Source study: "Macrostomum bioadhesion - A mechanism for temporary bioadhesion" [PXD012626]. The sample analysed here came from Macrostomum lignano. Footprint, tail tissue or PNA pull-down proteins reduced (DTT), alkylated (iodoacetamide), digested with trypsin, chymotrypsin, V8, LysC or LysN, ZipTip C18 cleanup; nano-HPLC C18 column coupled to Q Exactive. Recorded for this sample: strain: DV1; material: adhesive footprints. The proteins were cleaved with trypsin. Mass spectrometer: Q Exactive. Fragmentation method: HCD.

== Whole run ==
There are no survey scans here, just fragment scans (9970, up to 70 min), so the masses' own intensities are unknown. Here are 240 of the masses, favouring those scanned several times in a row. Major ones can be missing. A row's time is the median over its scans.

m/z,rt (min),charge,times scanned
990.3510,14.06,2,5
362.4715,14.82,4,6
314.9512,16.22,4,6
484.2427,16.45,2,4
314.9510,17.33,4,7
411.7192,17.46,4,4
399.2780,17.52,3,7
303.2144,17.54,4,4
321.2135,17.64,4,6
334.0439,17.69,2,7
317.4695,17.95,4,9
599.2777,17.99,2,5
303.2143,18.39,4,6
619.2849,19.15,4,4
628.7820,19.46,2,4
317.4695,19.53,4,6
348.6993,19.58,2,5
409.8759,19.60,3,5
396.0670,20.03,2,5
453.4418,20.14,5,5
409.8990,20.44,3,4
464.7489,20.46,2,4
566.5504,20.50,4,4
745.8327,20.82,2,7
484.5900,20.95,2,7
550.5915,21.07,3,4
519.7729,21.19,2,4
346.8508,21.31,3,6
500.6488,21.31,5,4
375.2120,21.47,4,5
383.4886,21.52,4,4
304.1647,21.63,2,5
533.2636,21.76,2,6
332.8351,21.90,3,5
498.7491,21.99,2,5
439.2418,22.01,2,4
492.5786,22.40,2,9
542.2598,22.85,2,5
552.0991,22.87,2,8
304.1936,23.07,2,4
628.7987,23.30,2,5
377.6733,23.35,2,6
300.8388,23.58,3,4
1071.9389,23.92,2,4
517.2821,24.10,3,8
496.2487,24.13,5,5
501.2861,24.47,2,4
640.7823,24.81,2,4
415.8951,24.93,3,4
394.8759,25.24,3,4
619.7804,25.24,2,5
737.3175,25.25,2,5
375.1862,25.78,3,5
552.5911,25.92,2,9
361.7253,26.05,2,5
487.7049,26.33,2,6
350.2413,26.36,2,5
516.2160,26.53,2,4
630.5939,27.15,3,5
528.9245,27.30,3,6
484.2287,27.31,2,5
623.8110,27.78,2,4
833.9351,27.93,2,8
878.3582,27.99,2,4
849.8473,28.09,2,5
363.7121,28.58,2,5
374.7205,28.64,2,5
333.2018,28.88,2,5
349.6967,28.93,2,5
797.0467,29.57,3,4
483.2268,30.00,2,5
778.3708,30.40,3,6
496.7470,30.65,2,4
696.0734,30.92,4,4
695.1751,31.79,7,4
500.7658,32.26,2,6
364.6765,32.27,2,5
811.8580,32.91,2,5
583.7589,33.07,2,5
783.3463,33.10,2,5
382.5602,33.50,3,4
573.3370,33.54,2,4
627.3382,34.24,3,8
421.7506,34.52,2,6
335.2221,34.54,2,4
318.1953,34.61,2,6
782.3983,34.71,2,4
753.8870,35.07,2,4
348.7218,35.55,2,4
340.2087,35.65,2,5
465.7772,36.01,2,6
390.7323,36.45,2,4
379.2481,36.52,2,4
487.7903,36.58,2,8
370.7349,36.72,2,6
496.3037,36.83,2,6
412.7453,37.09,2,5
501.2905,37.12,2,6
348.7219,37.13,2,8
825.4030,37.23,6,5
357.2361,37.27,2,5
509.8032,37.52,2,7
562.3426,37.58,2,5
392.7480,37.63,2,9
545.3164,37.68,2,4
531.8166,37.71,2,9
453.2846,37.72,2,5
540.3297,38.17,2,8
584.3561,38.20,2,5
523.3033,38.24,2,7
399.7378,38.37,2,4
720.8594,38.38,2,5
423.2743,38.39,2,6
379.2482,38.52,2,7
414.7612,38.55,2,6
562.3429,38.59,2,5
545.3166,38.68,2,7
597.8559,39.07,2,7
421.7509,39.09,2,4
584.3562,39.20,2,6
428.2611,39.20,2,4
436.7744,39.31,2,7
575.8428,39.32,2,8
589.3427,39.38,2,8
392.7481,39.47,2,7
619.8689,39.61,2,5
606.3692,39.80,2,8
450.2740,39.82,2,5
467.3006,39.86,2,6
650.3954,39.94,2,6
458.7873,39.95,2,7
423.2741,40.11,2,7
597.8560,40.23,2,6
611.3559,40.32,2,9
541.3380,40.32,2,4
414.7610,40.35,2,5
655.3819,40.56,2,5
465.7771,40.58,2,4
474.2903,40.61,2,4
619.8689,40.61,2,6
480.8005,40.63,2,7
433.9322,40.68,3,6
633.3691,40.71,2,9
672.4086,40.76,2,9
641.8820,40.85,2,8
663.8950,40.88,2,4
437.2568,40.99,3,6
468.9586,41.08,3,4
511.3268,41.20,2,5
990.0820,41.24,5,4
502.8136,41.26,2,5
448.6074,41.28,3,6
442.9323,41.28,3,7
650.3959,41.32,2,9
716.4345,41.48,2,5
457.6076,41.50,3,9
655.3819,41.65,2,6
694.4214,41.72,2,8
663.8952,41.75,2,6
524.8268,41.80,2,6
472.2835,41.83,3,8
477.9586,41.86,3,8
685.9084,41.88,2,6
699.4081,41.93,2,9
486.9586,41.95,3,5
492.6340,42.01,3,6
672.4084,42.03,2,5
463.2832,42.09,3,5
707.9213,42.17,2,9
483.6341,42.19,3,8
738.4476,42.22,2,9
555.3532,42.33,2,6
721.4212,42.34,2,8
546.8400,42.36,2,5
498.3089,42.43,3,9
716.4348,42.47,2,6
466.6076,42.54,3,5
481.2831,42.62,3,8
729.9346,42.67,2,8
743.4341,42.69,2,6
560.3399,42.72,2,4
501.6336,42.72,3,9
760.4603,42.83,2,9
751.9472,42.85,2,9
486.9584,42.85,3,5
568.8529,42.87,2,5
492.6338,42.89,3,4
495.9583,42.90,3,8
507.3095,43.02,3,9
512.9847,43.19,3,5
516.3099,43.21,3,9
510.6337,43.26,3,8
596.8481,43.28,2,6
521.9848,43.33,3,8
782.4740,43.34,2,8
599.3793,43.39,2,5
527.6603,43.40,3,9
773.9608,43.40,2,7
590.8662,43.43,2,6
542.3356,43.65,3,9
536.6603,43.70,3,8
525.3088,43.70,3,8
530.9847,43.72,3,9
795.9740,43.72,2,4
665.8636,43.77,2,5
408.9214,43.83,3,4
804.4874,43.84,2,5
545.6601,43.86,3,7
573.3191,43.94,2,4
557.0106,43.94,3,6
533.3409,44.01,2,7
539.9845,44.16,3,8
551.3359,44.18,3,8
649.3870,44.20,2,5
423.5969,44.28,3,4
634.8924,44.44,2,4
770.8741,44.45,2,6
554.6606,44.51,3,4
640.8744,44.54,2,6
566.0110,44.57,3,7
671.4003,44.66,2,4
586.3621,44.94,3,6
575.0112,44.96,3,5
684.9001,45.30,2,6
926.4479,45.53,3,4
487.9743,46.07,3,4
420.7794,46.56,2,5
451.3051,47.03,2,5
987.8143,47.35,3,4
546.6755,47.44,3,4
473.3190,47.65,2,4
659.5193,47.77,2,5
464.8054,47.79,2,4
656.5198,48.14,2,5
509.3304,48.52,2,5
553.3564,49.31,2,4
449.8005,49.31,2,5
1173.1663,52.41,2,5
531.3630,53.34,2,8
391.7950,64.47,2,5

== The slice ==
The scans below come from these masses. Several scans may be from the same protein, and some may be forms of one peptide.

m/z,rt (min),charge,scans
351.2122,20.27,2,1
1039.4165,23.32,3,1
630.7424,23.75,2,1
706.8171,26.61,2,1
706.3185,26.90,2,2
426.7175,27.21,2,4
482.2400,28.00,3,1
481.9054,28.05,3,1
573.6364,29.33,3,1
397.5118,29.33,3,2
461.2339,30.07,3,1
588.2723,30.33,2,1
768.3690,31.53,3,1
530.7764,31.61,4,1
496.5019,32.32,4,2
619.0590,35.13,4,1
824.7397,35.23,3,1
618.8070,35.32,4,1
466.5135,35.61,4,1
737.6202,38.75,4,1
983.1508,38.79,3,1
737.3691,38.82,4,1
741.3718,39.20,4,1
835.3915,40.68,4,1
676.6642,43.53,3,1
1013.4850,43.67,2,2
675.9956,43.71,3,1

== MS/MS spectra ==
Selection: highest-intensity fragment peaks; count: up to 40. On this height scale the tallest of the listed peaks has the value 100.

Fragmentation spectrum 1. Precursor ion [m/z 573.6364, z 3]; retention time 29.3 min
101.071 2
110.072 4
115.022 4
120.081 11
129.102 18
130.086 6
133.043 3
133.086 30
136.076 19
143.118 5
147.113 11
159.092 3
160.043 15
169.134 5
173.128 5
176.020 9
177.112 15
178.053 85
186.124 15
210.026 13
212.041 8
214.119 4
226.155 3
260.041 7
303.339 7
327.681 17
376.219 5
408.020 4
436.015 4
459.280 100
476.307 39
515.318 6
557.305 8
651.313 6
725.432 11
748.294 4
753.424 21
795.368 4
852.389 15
Marked peaks: y1-H2O 129.102, y1-NH3 130.086, y1 147.113, b6^2 327.681, y4 376.219, b5 557.305, y7 651.313, a7 725.432, b7 753.424, y9 795.368, y10 852.389
Candidates, best first:
- TARDLPVLGGSGSMSAAK with an M+1 precursor | 0.90

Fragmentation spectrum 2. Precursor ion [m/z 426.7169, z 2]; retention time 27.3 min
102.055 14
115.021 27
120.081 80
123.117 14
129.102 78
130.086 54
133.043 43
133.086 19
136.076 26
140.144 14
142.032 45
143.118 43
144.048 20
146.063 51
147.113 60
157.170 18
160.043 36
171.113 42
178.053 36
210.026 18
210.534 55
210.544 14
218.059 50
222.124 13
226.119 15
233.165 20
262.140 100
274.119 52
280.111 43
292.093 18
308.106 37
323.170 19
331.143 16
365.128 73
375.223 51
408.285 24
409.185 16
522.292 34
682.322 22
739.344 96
Marked peaks: immonium F 120.081, y1-H2O 129.102, y1-NH3 130.086, immonium C(cam) 133.043, a2 143.118, y1 147.113, b2 171.113, y2 262.140, b3 331.143, int GC[+57.0215]F 365.128, y3 375.223, y4 522.292, y5 682.322, y6 739.344
Candidates, best first:
- LGC[+57.0215]FIDK | 0.50
- LGC[+57.0215]FLDK | 0.50

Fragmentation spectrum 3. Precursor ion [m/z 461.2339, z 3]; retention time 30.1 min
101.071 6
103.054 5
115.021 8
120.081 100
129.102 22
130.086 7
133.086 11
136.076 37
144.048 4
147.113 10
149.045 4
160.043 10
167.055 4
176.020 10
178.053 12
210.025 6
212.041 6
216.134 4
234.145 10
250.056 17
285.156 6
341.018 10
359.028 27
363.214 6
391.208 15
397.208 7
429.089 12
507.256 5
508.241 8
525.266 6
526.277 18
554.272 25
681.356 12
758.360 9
Marked peaks: immonium Q 101.071, immonium F 120.081, y1-H2O 129.102, y1-NH3 130.086, immonium Y 136.076, y1 147.113, y2-H2O 216.134, y2 234.145, int GVQ 285.156, a3 363.214, b3 391.208, y3 397.208, y4-H2O 507.256, y4-NH3 508.241, y4 525.266, a4 526.277, b4 554.272, y6 681.356, b6 758.360
Candidates, best first:
- RYAYFGVQYSK | 0.99

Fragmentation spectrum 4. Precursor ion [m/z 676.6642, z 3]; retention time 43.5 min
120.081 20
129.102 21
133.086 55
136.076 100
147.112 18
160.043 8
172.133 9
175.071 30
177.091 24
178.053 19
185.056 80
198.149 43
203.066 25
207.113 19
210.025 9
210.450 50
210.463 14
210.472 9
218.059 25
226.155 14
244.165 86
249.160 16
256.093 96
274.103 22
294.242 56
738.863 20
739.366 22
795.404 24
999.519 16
Marked peaks: immonium F 120.081, y1-H2O 129.102, immonium Y 136.076, y1 147.112, a2 175.071, b2-H2O 185.056, b2 203.066, int GC[+57.0215] 218.059, y2-H2O 226.155, y2 244.165, b3-H2O 256.093, b3 274.103, y13^2 738.863, y13^2 iso1 739.366, y14^2 795.404, y9 999.519
Candidates, best first:
- DSAYLGC[+57.0215]FIDNAARDLPK with an M+2 precursor | 0.90

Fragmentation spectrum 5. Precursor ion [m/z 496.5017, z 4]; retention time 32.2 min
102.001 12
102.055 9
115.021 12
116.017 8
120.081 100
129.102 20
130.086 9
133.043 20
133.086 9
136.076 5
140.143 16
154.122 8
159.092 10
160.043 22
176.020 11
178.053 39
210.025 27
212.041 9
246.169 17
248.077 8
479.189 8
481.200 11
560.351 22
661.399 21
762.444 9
Marked peaks: immonium E 102.055, immonium F 120.081, y1-H2O 129.102, y1-NH3 130.086, a1 133.043, immonium W 159.092, b8^2 481.200, y5 560.351, y6 661.399, y7 762.444
Candidates, best first:
- C[+57.0215]GGTWRNEIFTTGLRSK | 0.90

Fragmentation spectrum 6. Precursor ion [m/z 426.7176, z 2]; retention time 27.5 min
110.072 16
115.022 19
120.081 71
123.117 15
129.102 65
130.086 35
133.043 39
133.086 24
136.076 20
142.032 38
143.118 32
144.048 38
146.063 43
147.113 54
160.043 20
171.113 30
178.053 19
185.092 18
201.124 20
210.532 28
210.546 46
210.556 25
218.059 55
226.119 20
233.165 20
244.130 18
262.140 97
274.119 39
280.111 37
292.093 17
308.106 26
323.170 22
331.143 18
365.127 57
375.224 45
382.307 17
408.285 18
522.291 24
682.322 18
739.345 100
Marked peaks: immonium F 120.081, y1-H2O 129.102, y1-NH3 130.086, immonium C(cam) 133.043, a2 143.118, y1 147.113, b2 171.113, y2-H2O 244.130, y2 262.140, b3 331.143, int GC[+57.0215]F 365.127, y3 375.224, y4 522.291, y5 682.322, y6 739.345
Candidates, best first:
- LGC[+57.0215]FIDK | 0.50
- LGC[+57.0215]FLDK | 0.50

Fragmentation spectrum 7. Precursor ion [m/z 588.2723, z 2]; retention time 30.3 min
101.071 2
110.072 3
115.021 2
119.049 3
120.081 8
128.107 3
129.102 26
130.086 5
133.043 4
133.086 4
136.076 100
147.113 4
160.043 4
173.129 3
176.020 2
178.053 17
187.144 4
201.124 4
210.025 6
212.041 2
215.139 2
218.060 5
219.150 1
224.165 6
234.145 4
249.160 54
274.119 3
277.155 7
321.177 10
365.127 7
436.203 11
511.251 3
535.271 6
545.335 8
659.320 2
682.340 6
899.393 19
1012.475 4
Marked peaks: immonium F 120.081, y1-H2O 129.102, y1-NH3 130.086, immonium C(cam) 133.043, immonium Y 136.076, y1 147.113, int GC[+57.0215] 218.060, y2 234.145, a2 249.160, b2 277.155, y3 321.177, int GC[+57.0215]F 365.127, y4 436.203, y5 535.271, y6 682.340, y8 899.393, y9 1012.475
Candidates, best first:
- YLGC[+57.0215]FVDSSK | 0.99

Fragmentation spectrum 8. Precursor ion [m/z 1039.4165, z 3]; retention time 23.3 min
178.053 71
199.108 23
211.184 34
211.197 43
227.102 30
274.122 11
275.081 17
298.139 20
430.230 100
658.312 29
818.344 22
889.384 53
Marked peaks: b2 274.122, int NC[+57.0215] 275.081, y4 430.230, y7 658.312, y8 818.344, y9 889.384
Candidates, best first:
- IC[+57.0215]GC[+57.0215]GNQYGNSGDTANANC[+57.0215]NVAC[+57.0215]GGNPGEK | 0.60

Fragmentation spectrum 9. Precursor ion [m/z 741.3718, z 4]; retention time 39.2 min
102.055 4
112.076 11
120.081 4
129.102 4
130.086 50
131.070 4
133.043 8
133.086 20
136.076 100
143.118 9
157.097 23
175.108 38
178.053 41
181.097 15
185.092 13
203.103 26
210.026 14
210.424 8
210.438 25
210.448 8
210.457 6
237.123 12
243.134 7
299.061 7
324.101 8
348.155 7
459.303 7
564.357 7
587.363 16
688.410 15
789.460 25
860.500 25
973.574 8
Marked peaks: immonium E 102.055, y1-H2O 129.102, y1-NH3 130.086, immonium C(cam) 133.043, immonium Y 136.076, int GV 157.097, a2 175.108, b2-H2O 185.092, b2 203.103, int LE 243.134, int YC[+57.0215] 324.101, b3-H2O 348.155, y4 459.303, y6 587.363, y7 688.410, y8 789.460, y9 860.500, y10 973.574
Candidates, best first:
- TTYC[+57.0215]GAGWRNSVYATGLELATTGAGVRK with an M+2 precursor | 0.85
- TTYC[+57.0215]GAGWRN[+0.9840]SVYATGLELATTGAGVRK with an M+1 precursor | 0.05

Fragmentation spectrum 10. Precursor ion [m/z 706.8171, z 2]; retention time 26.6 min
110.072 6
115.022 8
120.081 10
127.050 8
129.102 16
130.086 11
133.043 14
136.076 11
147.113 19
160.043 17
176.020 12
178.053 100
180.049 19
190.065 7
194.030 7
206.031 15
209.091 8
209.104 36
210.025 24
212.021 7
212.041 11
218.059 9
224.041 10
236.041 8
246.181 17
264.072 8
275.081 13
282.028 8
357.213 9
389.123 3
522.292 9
Marked peaks: immonium F 120.081, y1-H2O 129.102, y1-NH3 130.086, a1 133.043, y1 147.113, a2 190.065, b2 218.059, y2 246.181, b3 275.081, y3-H2O 357.213, b4 389.123, y4 522.292
Candidates, best first:
- C[+57.0215]GGNSNNSVFEVK with an M+1 precursor | 0.99

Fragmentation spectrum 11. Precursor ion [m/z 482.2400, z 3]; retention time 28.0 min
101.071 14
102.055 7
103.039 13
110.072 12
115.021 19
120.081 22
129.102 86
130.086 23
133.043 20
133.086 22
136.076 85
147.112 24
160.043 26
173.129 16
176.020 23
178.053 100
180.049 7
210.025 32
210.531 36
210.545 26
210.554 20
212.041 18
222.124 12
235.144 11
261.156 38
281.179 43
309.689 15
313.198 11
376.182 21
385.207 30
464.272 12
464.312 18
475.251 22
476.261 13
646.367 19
Marked peaks: a2 129.102, y1-NH3 130.086, immonium C(cam) 133.043, immonium Y 136.076, y1 147.112, y2 261.156, b3 313.198, y3 376.182, y4 475.251, b4 476.261, b6 646.367
Candidates, best first:
- GVRYLGC[+57.0215]YVDNK with an M+1 precursor | 0.99

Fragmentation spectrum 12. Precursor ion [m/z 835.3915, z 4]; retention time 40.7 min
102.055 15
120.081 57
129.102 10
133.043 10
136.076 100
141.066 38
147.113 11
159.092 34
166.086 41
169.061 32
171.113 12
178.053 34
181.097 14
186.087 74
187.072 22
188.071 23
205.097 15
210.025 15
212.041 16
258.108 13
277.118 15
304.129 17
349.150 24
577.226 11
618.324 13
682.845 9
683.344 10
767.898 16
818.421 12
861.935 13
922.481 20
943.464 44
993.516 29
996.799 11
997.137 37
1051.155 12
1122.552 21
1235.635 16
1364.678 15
Marked peaks: immonium E 102.055, y1-H2O 129.102, immonium C(cam) 133.043, immonium Y 136.076, y1 147.113, immonium W 159.092, b2-NH3 169.061, int GI 171.113, b2 186.087, b3 349.150, y11^2 618.324, y12^2 682.845, y12^2 iso1 683.344, y14^2 767.898, y15^2 818.421, y16^2 861.935, y8 922.481, y17^2 943.464, y9 993.516, y26^3 996.799, y26^3 iso1 997.137, y27^3 1051.155, y10 1122.552, y11 1235.635, y12 1364.678
Candidates, best first:
- ANYC[+57.0215]GNSWRNDIYSTGIELEASTC[+57.0215]RLGTK with an M+2 precursor | 0.90

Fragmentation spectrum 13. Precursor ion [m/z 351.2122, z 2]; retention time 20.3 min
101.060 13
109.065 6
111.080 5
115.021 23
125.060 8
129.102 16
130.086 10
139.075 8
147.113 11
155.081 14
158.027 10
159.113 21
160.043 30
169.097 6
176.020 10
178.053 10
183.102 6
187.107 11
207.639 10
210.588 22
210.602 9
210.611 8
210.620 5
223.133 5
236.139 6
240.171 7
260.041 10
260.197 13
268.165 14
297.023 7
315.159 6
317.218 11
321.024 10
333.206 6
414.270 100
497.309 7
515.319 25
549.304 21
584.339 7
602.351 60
Marked peaks: y1-H2O 129.102, y1-NH3 130.086, y1 147.113, int PG 155.081, a2 159.113, b2-H2O 169.097, b2 187.107, y4^2 207.639, y2 260.197, int PGL 268.165, y3 317.218, y4 414.270, y5-H2O 497.309, y5 515.319, y6-H2O 584.339, y6 602.351
Candidates, best first:
- VSTPGLK | 0.98

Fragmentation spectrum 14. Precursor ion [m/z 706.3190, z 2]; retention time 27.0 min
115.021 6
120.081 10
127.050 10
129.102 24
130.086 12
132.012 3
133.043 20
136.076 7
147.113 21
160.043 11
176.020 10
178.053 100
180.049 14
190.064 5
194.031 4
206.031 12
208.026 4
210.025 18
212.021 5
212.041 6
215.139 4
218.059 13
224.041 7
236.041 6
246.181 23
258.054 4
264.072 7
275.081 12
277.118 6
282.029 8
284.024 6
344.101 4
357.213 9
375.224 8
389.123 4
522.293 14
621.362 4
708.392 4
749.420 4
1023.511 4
Marked peaks: immonium F 120.081, y1-H2O 129.102, y1-NH3 130.086, a1 133.043, y1 147.113, a2 190.064, b2 218.059, y2 246.181, b3 275.081, y3-H2O 357.213, y3 375.224, b4 389.123, y4 522.293, y5 621.362, y6 708.392, y9 1023.511
Candidates, best first:
- C[+57.0215]GGNSNNSVFEVK | 0.99

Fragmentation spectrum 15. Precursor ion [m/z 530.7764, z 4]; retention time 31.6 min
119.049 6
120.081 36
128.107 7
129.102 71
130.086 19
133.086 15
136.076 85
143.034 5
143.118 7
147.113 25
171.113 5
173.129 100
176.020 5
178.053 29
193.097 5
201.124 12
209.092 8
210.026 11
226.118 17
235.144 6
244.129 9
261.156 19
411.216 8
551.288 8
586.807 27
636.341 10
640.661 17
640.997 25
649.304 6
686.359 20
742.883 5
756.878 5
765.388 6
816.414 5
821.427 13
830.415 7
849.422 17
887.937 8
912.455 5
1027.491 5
Marked peaks: immonium F 120.081, y1-H2O 129.102, y1-NH3 130.086, immonium Y 136.076, int VA-CO 143.118, y1 147.113, int VA 171.113, a2 173.129, b2 201.124, y2-NH3 244.129, y2 261.156, y9^2 551.288, y10^2 586.807, y11^2 636.341, y18^3 640.661, y18^3 iso1 640.997, b8 686.359, a9 821.427, b9 849.422
Candidates, best first:
- SLARGSGGYVASLRSSYFNK | 0.90

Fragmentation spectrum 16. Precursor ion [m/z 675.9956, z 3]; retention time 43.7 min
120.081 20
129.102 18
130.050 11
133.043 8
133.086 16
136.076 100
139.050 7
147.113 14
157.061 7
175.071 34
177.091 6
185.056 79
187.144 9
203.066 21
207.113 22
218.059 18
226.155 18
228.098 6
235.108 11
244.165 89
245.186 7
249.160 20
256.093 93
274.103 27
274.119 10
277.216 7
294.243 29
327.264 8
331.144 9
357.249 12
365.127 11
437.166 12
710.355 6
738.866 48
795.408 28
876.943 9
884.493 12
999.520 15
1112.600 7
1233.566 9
Marked peaks: immonium F 120.081, y1-H2O 129.102, immonium C(cam) 133.043, immonium Y 136.076, y1 147.113, a2 175.071, b2-H2O 185.056, b2 203.066, int AY-CO 207.113, int GC[+57.0215] 218.059, y2-H2O 226.155, int AY 235.108, y2 244.165, b3-H2O 256.093, b3 274.103, int LGC[+57.0215] 331.144, y3 357.249, int GC[+57.0215]F 365.127, b4 437.166, y12^2 710.355, y13^2 738.866, y14^2 795.408, y15^2 876.943, y8 884.493, y9 999.520, y10 1112.600
Candidates, best first:
- DSAYLGC[+57.0215]FIDNAARDLPK | 0.99

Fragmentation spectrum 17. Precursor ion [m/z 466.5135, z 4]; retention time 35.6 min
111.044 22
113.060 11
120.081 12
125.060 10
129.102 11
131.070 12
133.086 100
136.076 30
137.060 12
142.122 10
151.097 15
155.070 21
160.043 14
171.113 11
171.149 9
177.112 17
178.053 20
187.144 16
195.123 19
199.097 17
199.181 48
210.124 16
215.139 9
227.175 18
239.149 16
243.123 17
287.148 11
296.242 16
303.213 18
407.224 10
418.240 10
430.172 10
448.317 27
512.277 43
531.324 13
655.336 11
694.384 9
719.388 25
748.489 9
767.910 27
Marked peaks: y1-H2O 129.102, immonium Y 136.076, a2 199.181, b2 227.175, y2 303.213, y3 418.240, y13^3 512.277, y4 531.324, y5 694.384, y12^2 719.388, y13^2 767.910
Candidates, best first:
- ILTPGLRSLGC[+57.0215]YIDRK with an M+1 precursor | 0.90

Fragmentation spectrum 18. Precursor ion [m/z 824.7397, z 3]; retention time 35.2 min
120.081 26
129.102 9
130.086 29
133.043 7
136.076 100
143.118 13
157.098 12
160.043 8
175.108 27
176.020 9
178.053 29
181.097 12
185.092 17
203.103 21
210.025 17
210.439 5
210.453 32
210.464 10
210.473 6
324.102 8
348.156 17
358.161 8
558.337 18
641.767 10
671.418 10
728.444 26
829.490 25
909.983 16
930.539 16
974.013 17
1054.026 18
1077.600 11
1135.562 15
Marked peaks: immonium F 120.081, y1-H2O 129.102, y1-NH3 130.086, immonium C(cam) 133.043, immonium Y 136.076, a2 175.108, b2-H2O 185.092, b2 203.103, int YC[+57.0215] 324.102, b3-H2O 348.156, y5 558.337, b11^2 641.767, y6 671.418, y7 728.444, y8 829.490, y16^2 909.983, y9 930.539, y18^2 974.013, y19^2 1054.026, y10 1077.600, y20^2 1135.562
Candidates, best first:
- TTYC[+57.0215]GAGWRNDIFTTGLSARPK | 0.99

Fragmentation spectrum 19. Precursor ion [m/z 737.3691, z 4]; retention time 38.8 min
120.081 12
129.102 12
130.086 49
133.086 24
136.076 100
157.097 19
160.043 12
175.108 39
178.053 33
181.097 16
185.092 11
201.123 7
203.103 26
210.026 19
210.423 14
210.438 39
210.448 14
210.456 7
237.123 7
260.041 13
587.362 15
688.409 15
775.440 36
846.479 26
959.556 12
Marked peaks: y1-H2O 129.102, y1-NH3 130.086, immonium Y 136.076, int GV 157.097, a2 175.108, b2-H2O 185.092, b2 203.103, y6 587.362, y7 688.409, y8 775.440, y9 846.479, y10 959.556
Candidates, best first:
- TTYC[+57.0215]GAGWRNSVYATGLELASTGAGVRK | 0.60

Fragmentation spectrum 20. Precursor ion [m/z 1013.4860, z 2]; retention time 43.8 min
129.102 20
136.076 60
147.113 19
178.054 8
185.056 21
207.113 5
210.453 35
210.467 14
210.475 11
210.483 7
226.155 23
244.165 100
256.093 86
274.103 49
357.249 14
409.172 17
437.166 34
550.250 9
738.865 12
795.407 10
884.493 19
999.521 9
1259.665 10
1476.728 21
The same neutral mass as scan 16, in a different charge state and at about the same time. Shared peaks include that scan's b4, y1, y2, y3, y8, y9, y13^2 and y14^2.
Marked peaks: y1-H2O 129.102, immonium Y 136.076, y1 147.113, b2-H2O 185.056, y2-H2O 226.155, y2 244.165, b3-H2O 256.093, b3 274.103, y3 357.249, a4 409.172, b4 437.166, b5 550.250, y13^2 738.865, y14^2 795.407, y8 884.493, y9 999.521, y11 1259.665, y13 1476.728
Candidates, best first:
- DSAYLGC[+57.0215]FIDNAARDLPK | 0.99

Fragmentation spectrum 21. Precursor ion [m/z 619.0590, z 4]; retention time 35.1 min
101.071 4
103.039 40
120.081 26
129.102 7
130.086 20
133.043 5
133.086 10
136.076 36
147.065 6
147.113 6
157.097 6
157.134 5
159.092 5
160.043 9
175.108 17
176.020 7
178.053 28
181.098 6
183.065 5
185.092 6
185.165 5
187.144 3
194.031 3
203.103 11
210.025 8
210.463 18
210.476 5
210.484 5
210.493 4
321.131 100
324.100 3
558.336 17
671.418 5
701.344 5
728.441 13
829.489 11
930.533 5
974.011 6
Marked peaks: immonium F 120.081, y1-H2O 129.102, y1-NH3 130.086, immonium C(cam) 133.043, immonium Y 136.076, y1 147.113, immonium W 159.092, a2 175.108, b2-H2O 185.092, b2 203.103, y5 558.336, y6 671.418, y7 728.441, y8 829.489, y9 930.533, y18^2 974.011
Candidates, best first:
- TTYC[+57.0215]GAGWRNDIFTTGLSARPK with an M+1 precursor | 0.90

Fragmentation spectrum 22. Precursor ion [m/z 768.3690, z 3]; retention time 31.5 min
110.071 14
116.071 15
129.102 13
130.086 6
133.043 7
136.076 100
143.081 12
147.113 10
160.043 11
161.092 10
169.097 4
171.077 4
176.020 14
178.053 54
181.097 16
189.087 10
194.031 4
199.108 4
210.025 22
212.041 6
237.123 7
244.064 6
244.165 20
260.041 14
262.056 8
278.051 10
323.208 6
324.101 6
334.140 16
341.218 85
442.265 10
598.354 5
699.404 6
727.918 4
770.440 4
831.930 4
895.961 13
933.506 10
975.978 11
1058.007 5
Marked peaks: y1-H2O 129.102, y1-NH3 130.086, immonium C(cam) 133.043, immonium Y 136.076, y1 147.113, a2 161.092, b2-H2O 171.077, int TP-H2O 181.097, b2 189.087, int TP 199.108, y2 244.165, y3-H2O 323.208, int YC[+57.0215] 324.101, b3-H2O 334.140, y3 341.218, y4 442.265, y6 598.354, y7 699.404, y8 770.440, y15^2 831.930, y17^2 895.961, y9 933.506, y18^2 975.978
Candidates, best first:
- STYC[+57.0215]GASWRNSVYATGVTPPK with an M+1 precursor | 0.99

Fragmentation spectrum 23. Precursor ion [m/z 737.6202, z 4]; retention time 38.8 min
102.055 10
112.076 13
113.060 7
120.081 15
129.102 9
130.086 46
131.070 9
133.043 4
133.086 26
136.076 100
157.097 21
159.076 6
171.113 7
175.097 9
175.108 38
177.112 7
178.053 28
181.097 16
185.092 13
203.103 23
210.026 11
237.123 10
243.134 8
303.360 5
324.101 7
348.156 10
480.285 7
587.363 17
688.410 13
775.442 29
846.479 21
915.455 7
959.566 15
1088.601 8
Marked peaks: immonium E 102.055, y1-H2O 129.102, y1-NH3 130.086, immonium C(cam) 133.043, immonium Y 136.076, int GV 157.097, int TG 159.076, int GL 171.113, a2 175.108, b2-H2O 185.092, b2 203.103, int LE 243.134, int YC[+57.0215] 324.101, b3-H2O 348.156, y10^2 480.285, y6 587.363, y7 688.410, y8 775.442, y9 846.479, y26^3 915.455, y10 959.566, y11 1088.601
Candidates, best first:
- TTYC[+57.0215]GAGWRNSVYATGLELASTGAGVRK with an M+1 precursor | 0.90

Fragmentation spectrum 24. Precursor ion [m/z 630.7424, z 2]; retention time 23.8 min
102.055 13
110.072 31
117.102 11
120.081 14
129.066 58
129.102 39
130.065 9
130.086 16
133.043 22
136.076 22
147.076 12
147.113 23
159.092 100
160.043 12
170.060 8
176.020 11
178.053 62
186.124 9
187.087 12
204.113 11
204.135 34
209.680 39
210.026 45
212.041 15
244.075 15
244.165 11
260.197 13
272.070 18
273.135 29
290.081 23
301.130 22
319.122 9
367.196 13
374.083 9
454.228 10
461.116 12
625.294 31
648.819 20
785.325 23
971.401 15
Marked peaks: a1 102.055, y1-H2O 129.102, y1-NH3 130.086, immonium C(cam) 133.043, immonium Y 136.076, y1 147.113, immonium W 159.092, y2-H2O 186.124, y2 204.135, b2-H2O 272.070, b2 290.081, y3 367.196, y4 454.228, y6 625.294, y7 785.325, y8 971.401
Candidates, best first:
- EC[+57.0215]WC[+57.0215]GNSYGK | 0.99

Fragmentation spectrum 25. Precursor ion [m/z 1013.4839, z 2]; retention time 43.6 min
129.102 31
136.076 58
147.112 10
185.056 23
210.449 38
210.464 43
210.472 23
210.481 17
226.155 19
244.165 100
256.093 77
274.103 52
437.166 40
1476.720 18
Same precursor as scan 20 and at about the same time. Recurring here: that scan's b3, b4, y1, y2 and y13.
Marked peaks: y1-H2O 129.102, immonium Y 136.076, y1 147.112, b2-H2O 185.056, y2-H2O 226.155, y2 244.165, b3-H2O 256.093, b3 274.103, b4 437.166, y13 1476.720
Candidates, best first:
- DSAYLGC[+57.0215]FIDNAARDLPK | 0.90

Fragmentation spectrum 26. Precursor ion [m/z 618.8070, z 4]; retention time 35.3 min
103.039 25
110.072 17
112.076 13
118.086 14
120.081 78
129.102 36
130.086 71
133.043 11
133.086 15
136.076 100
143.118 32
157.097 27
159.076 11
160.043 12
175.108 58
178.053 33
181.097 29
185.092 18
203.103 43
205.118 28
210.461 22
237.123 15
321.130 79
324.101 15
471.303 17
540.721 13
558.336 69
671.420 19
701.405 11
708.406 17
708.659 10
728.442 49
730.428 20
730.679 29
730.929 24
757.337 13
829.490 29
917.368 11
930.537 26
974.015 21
The same neutral mass as scan 18, in a different charge state and at about the same time. The peaks in common include scan 18's b2, y5, y6, y7, y8, y9 and y18^2.
Marked peaks: immonium F 120.081, y1-H2O 129.102, y1-NH3 130.086, immonium C(cam) 133.043, immonium Y 136.076, int TG 159.076, a2 175.108, b2-H2O 185.092, b2 203.103, int YC[+57.0215] 324.101, y4 471.303, y5 558.336, y6 671.420, y7 728.442, y8 829.490, y9 930.537, y18^2 974.015
Candidates, best first:
- TTYC[+57.0215]GAGWRNDIFTTGLSARPK | 0.90

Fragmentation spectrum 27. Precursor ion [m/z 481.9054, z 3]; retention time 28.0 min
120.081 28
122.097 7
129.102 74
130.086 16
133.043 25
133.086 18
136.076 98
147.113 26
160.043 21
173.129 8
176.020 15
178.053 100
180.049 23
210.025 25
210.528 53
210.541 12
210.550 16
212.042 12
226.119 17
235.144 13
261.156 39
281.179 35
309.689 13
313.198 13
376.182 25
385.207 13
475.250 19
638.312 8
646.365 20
Marked peaks: a2 129.102, y1-NH3 130.086, immonium C(cam) 133.043, immonium Y 136.076, y1 147.113, y2 261.156, b3 313.198, y3 376.182, y4 475.250, y5 638.312, b6 646.365
Candidates, best first:
- GVRYLGC[+57.0215]YVDNK | 0.99

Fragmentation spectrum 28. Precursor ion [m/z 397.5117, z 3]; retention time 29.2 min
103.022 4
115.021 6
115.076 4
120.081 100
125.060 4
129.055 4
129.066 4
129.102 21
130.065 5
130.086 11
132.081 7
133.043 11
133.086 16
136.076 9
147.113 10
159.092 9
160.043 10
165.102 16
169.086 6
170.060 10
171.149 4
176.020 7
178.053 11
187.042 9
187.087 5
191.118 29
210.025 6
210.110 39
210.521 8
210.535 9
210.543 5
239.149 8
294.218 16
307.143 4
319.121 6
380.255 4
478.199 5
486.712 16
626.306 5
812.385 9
Marked peaks: immonium F 120.081, y1-H2O 129.102, y1-NH3 130.086, immonium C(cam) 133.043, immonium Y 136.076, y1 147.113, immonium W 159.092, a2 191.118, y2 307.143, y6-NH3^2 478.199, y6^2 486.712, y4 626.306, y5 812.385
Candidates, best first:
- AFC[+57.0215]WRYC[+57.0215]K | 0.99

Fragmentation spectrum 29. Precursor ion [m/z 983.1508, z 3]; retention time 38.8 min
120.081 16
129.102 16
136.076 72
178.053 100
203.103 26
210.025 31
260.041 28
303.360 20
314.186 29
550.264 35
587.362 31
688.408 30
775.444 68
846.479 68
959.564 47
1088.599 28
Marked peaks: y1-H2O 129.102, immonium Y 136.076, b2 203.103, y6 587.362, y7 688.408, y8 775.444, y9 846.479, y10 959.564, y11 1088.599
Candidates, best first:
- TTYC[+57.0215]GAGWRN[+0.9840]SVYATGLELASTGAGVRK | 0.75
- TTYC[+57.0215]GAGWRNSVYATGLELASTGAGVRK with an M+1 precursor | 0.15

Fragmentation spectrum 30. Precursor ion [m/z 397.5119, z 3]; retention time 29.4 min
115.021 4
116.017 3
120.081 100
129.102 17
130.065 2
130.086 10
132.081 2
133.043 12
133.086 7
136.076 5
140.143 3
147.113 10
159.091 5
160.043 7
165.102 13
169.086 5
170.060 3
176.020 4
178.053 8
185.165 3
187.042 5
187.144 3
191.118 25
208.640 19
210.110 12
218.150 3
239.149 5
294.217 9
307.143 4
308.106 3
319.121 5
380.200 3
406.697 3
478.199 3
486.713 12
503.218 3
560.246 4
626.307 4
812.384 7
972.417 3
Same precursor as scan 28 and at about the same time. The peaks in common include that scan's y1, y2, y4, y5 and y6^2.
Marked peaks: immonium F 120.081, y1-H2O 129.102, y1-NH3 130.086, immonium C(cam) 133.043, immonium Y 136.076, y1 147.113, immonium W 159.091, a2 191.118, y2 307.143, int FC[+57.0215] 308.106, y5^2 406.697, y6-NH3^2 478.199, y6^2 486.713, int C[+57.0215]WR 503.218, y7^2 560.246, y4 626.307, y5 812.384, y6 972.417
Candidates, best first:
- AFC[+57.0215]WRYC[+57.0215]K | 0.99

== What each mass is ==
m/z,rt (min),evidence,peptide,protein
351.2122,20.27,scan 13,VSTPGLK,WSC domain-containing protein (A0A267EIJ4)
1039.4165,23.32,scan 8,IC[+57.0215]GC[+57.0215]GNQYGNSGDTANANC[+57.0215]NVAC[+57.0215]GGNPGEK (uncertain),"WSC domain-containing protein (A0A267EIJ4), if the peptide is right"
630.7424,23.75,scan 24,EC[+57.0215]WC[+57.0215]GNSYGK,WSC domain-containing protein (A0A267EIJ4)
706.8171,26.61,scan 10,C[+57.0215]GGNSNNSVFEVK with an M+1 precursor,WSC domain-containing protein (A0A267EIJ4)
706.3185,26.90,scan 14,C[+57.0215]GGNSNNSVFEVK,WSC domain-containing protein (A0A267EIJ4)
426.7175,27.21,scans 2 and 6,LGC[+57.0215]FIDK (I or L uncertain),WSC domain-containing protein (A0A267EIJ4)
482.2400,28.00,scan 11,GVRYLGC[+57.0215]YVDNK with an M+1 precursor,WSC domain-containing protein (A0A267EIJ4)
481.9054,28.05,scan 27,GVRYLGC[+57.0215]YVDNK,WSC domain-containing protein (A0A267EIJ4)
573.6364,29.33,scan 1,TARDLPVLGGSGSMSAAK with an M+1 precursor,WSC domain-containing protein (A0A267EIJ4)
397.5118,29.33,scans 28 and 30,AFC[+57.0215]WRYC[+57.0215]K,WSC domain-containing protein (A0A267EIJ4)
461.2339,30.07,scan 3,RYAYFGVQYSK,WSC domain-containing protein (A0A267EIJ4)
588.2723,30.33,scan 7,YLGC[+57.0215]FVDSSK,WSC domain-containing protein (A0A267EIJ4)
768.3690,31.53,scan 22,STYC[+57.0215]GASWRNSVYATGVTPPK with an M+1 precursor,WSC domain-containing protein (A0A267EIJ4)
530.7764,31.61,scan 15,SLARGSGGYVASLRSSYFNK,WSC domain-containing protein (A0A267EIJ4)
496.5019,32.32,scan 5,C[+57.0215]GGTWRNEIFTTGLRSK,WSC domain-containing protein (A0A267EIJ4)
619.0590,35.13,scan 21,TTYC[+57.0215]GAGWRNDIFTTGLSARPK with an M+1 precursor,WSC domain-containing protein (A0A267EIJ4)
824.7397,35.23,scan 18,TTYC[+57.0215]GAGWRNDIFTTGLSARPK,WSC domain-containing protein (A0A267EIJ4)
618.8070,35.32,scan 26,TTYC[+57.0215]GAGWRNDIFTTGLSARPK,WSC domain-containing protein (A0A267EIJ4)
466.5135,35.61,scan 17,ILTPGLRSLGC[+57.0215]YIDRK with an M+1 precursor,WSC domain-containing protein (A0A267EIJ4)
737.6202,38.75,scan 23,TTYC[+57.0215]GAGWRNSVYATGLELASTGAGVRK with an M+1 precursor,WSC domain-containing protein (A0A267EIJ4)
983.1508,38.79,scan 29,TTYC[+57.0215]GAGWRN[+0.9840]SVYATGLELASTGAGVRK (uncertain),WSC domain-containing protein (A0A267EIJ4)
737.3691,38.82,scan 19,TTYC[+57.0215]GAGWRNSVYATGLELASTGAGVRK (uncertain),"WSC domain-containing protein (A0A267EIJ4), if the peptide is right"
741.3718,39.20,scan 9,TTYC[+57.0215]GAGWRNSVYATGLELATTGAGVRK with an M+2 precursor,WSC domain-containing protein (A0A267EIJ4)
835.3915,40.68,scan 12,ANYC[+57.0215]GNSWRNDIYSTGIELEASTC[+57.0215]RLGTK with an M+2 precursor,WSC domain-containing protein (A0A267EIJ4)
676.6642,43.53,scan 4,DSAYLGC[+57.0215]FIDNAARDLPK with an M+2 precursor,WSC domain-containing protein (A0A267EIJ4)
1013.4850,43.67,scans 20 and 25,DSAYLGC[+57.0215]FIDNAARDLPK,WSC domain-containing protein (A0A267EIJ4)
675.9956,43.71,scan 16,DSAYLGC[+57.0215]FIDNAARDLPK,WSC domain-containing protein (A0A267EIJ4)

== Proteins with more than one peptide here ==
- Scans 1, 2, 3, 4, 5, 6, 7, 9, 10, 11, 12, 13, 14, 15, 16, 17, 18, 20, 21, 22, 23, 24, 25, 26, 27, 28, 29 and 30: 18 peptides of WSC domain-containing protein (BOX15_Mlig020147g1, A0A267EIJ4). These scans cover residues 171-191, 539-558, 910-916, 981-1017, 1342-1353, 1454-1471, 1570-1577, 1718-1757, 1837-1843, 1916-1943, 2019-2035, 2712-2739, 3436-3445, 3708-3736 and 4042-4054 of its 4054 residues. Scans 8 and 19 may belong here too.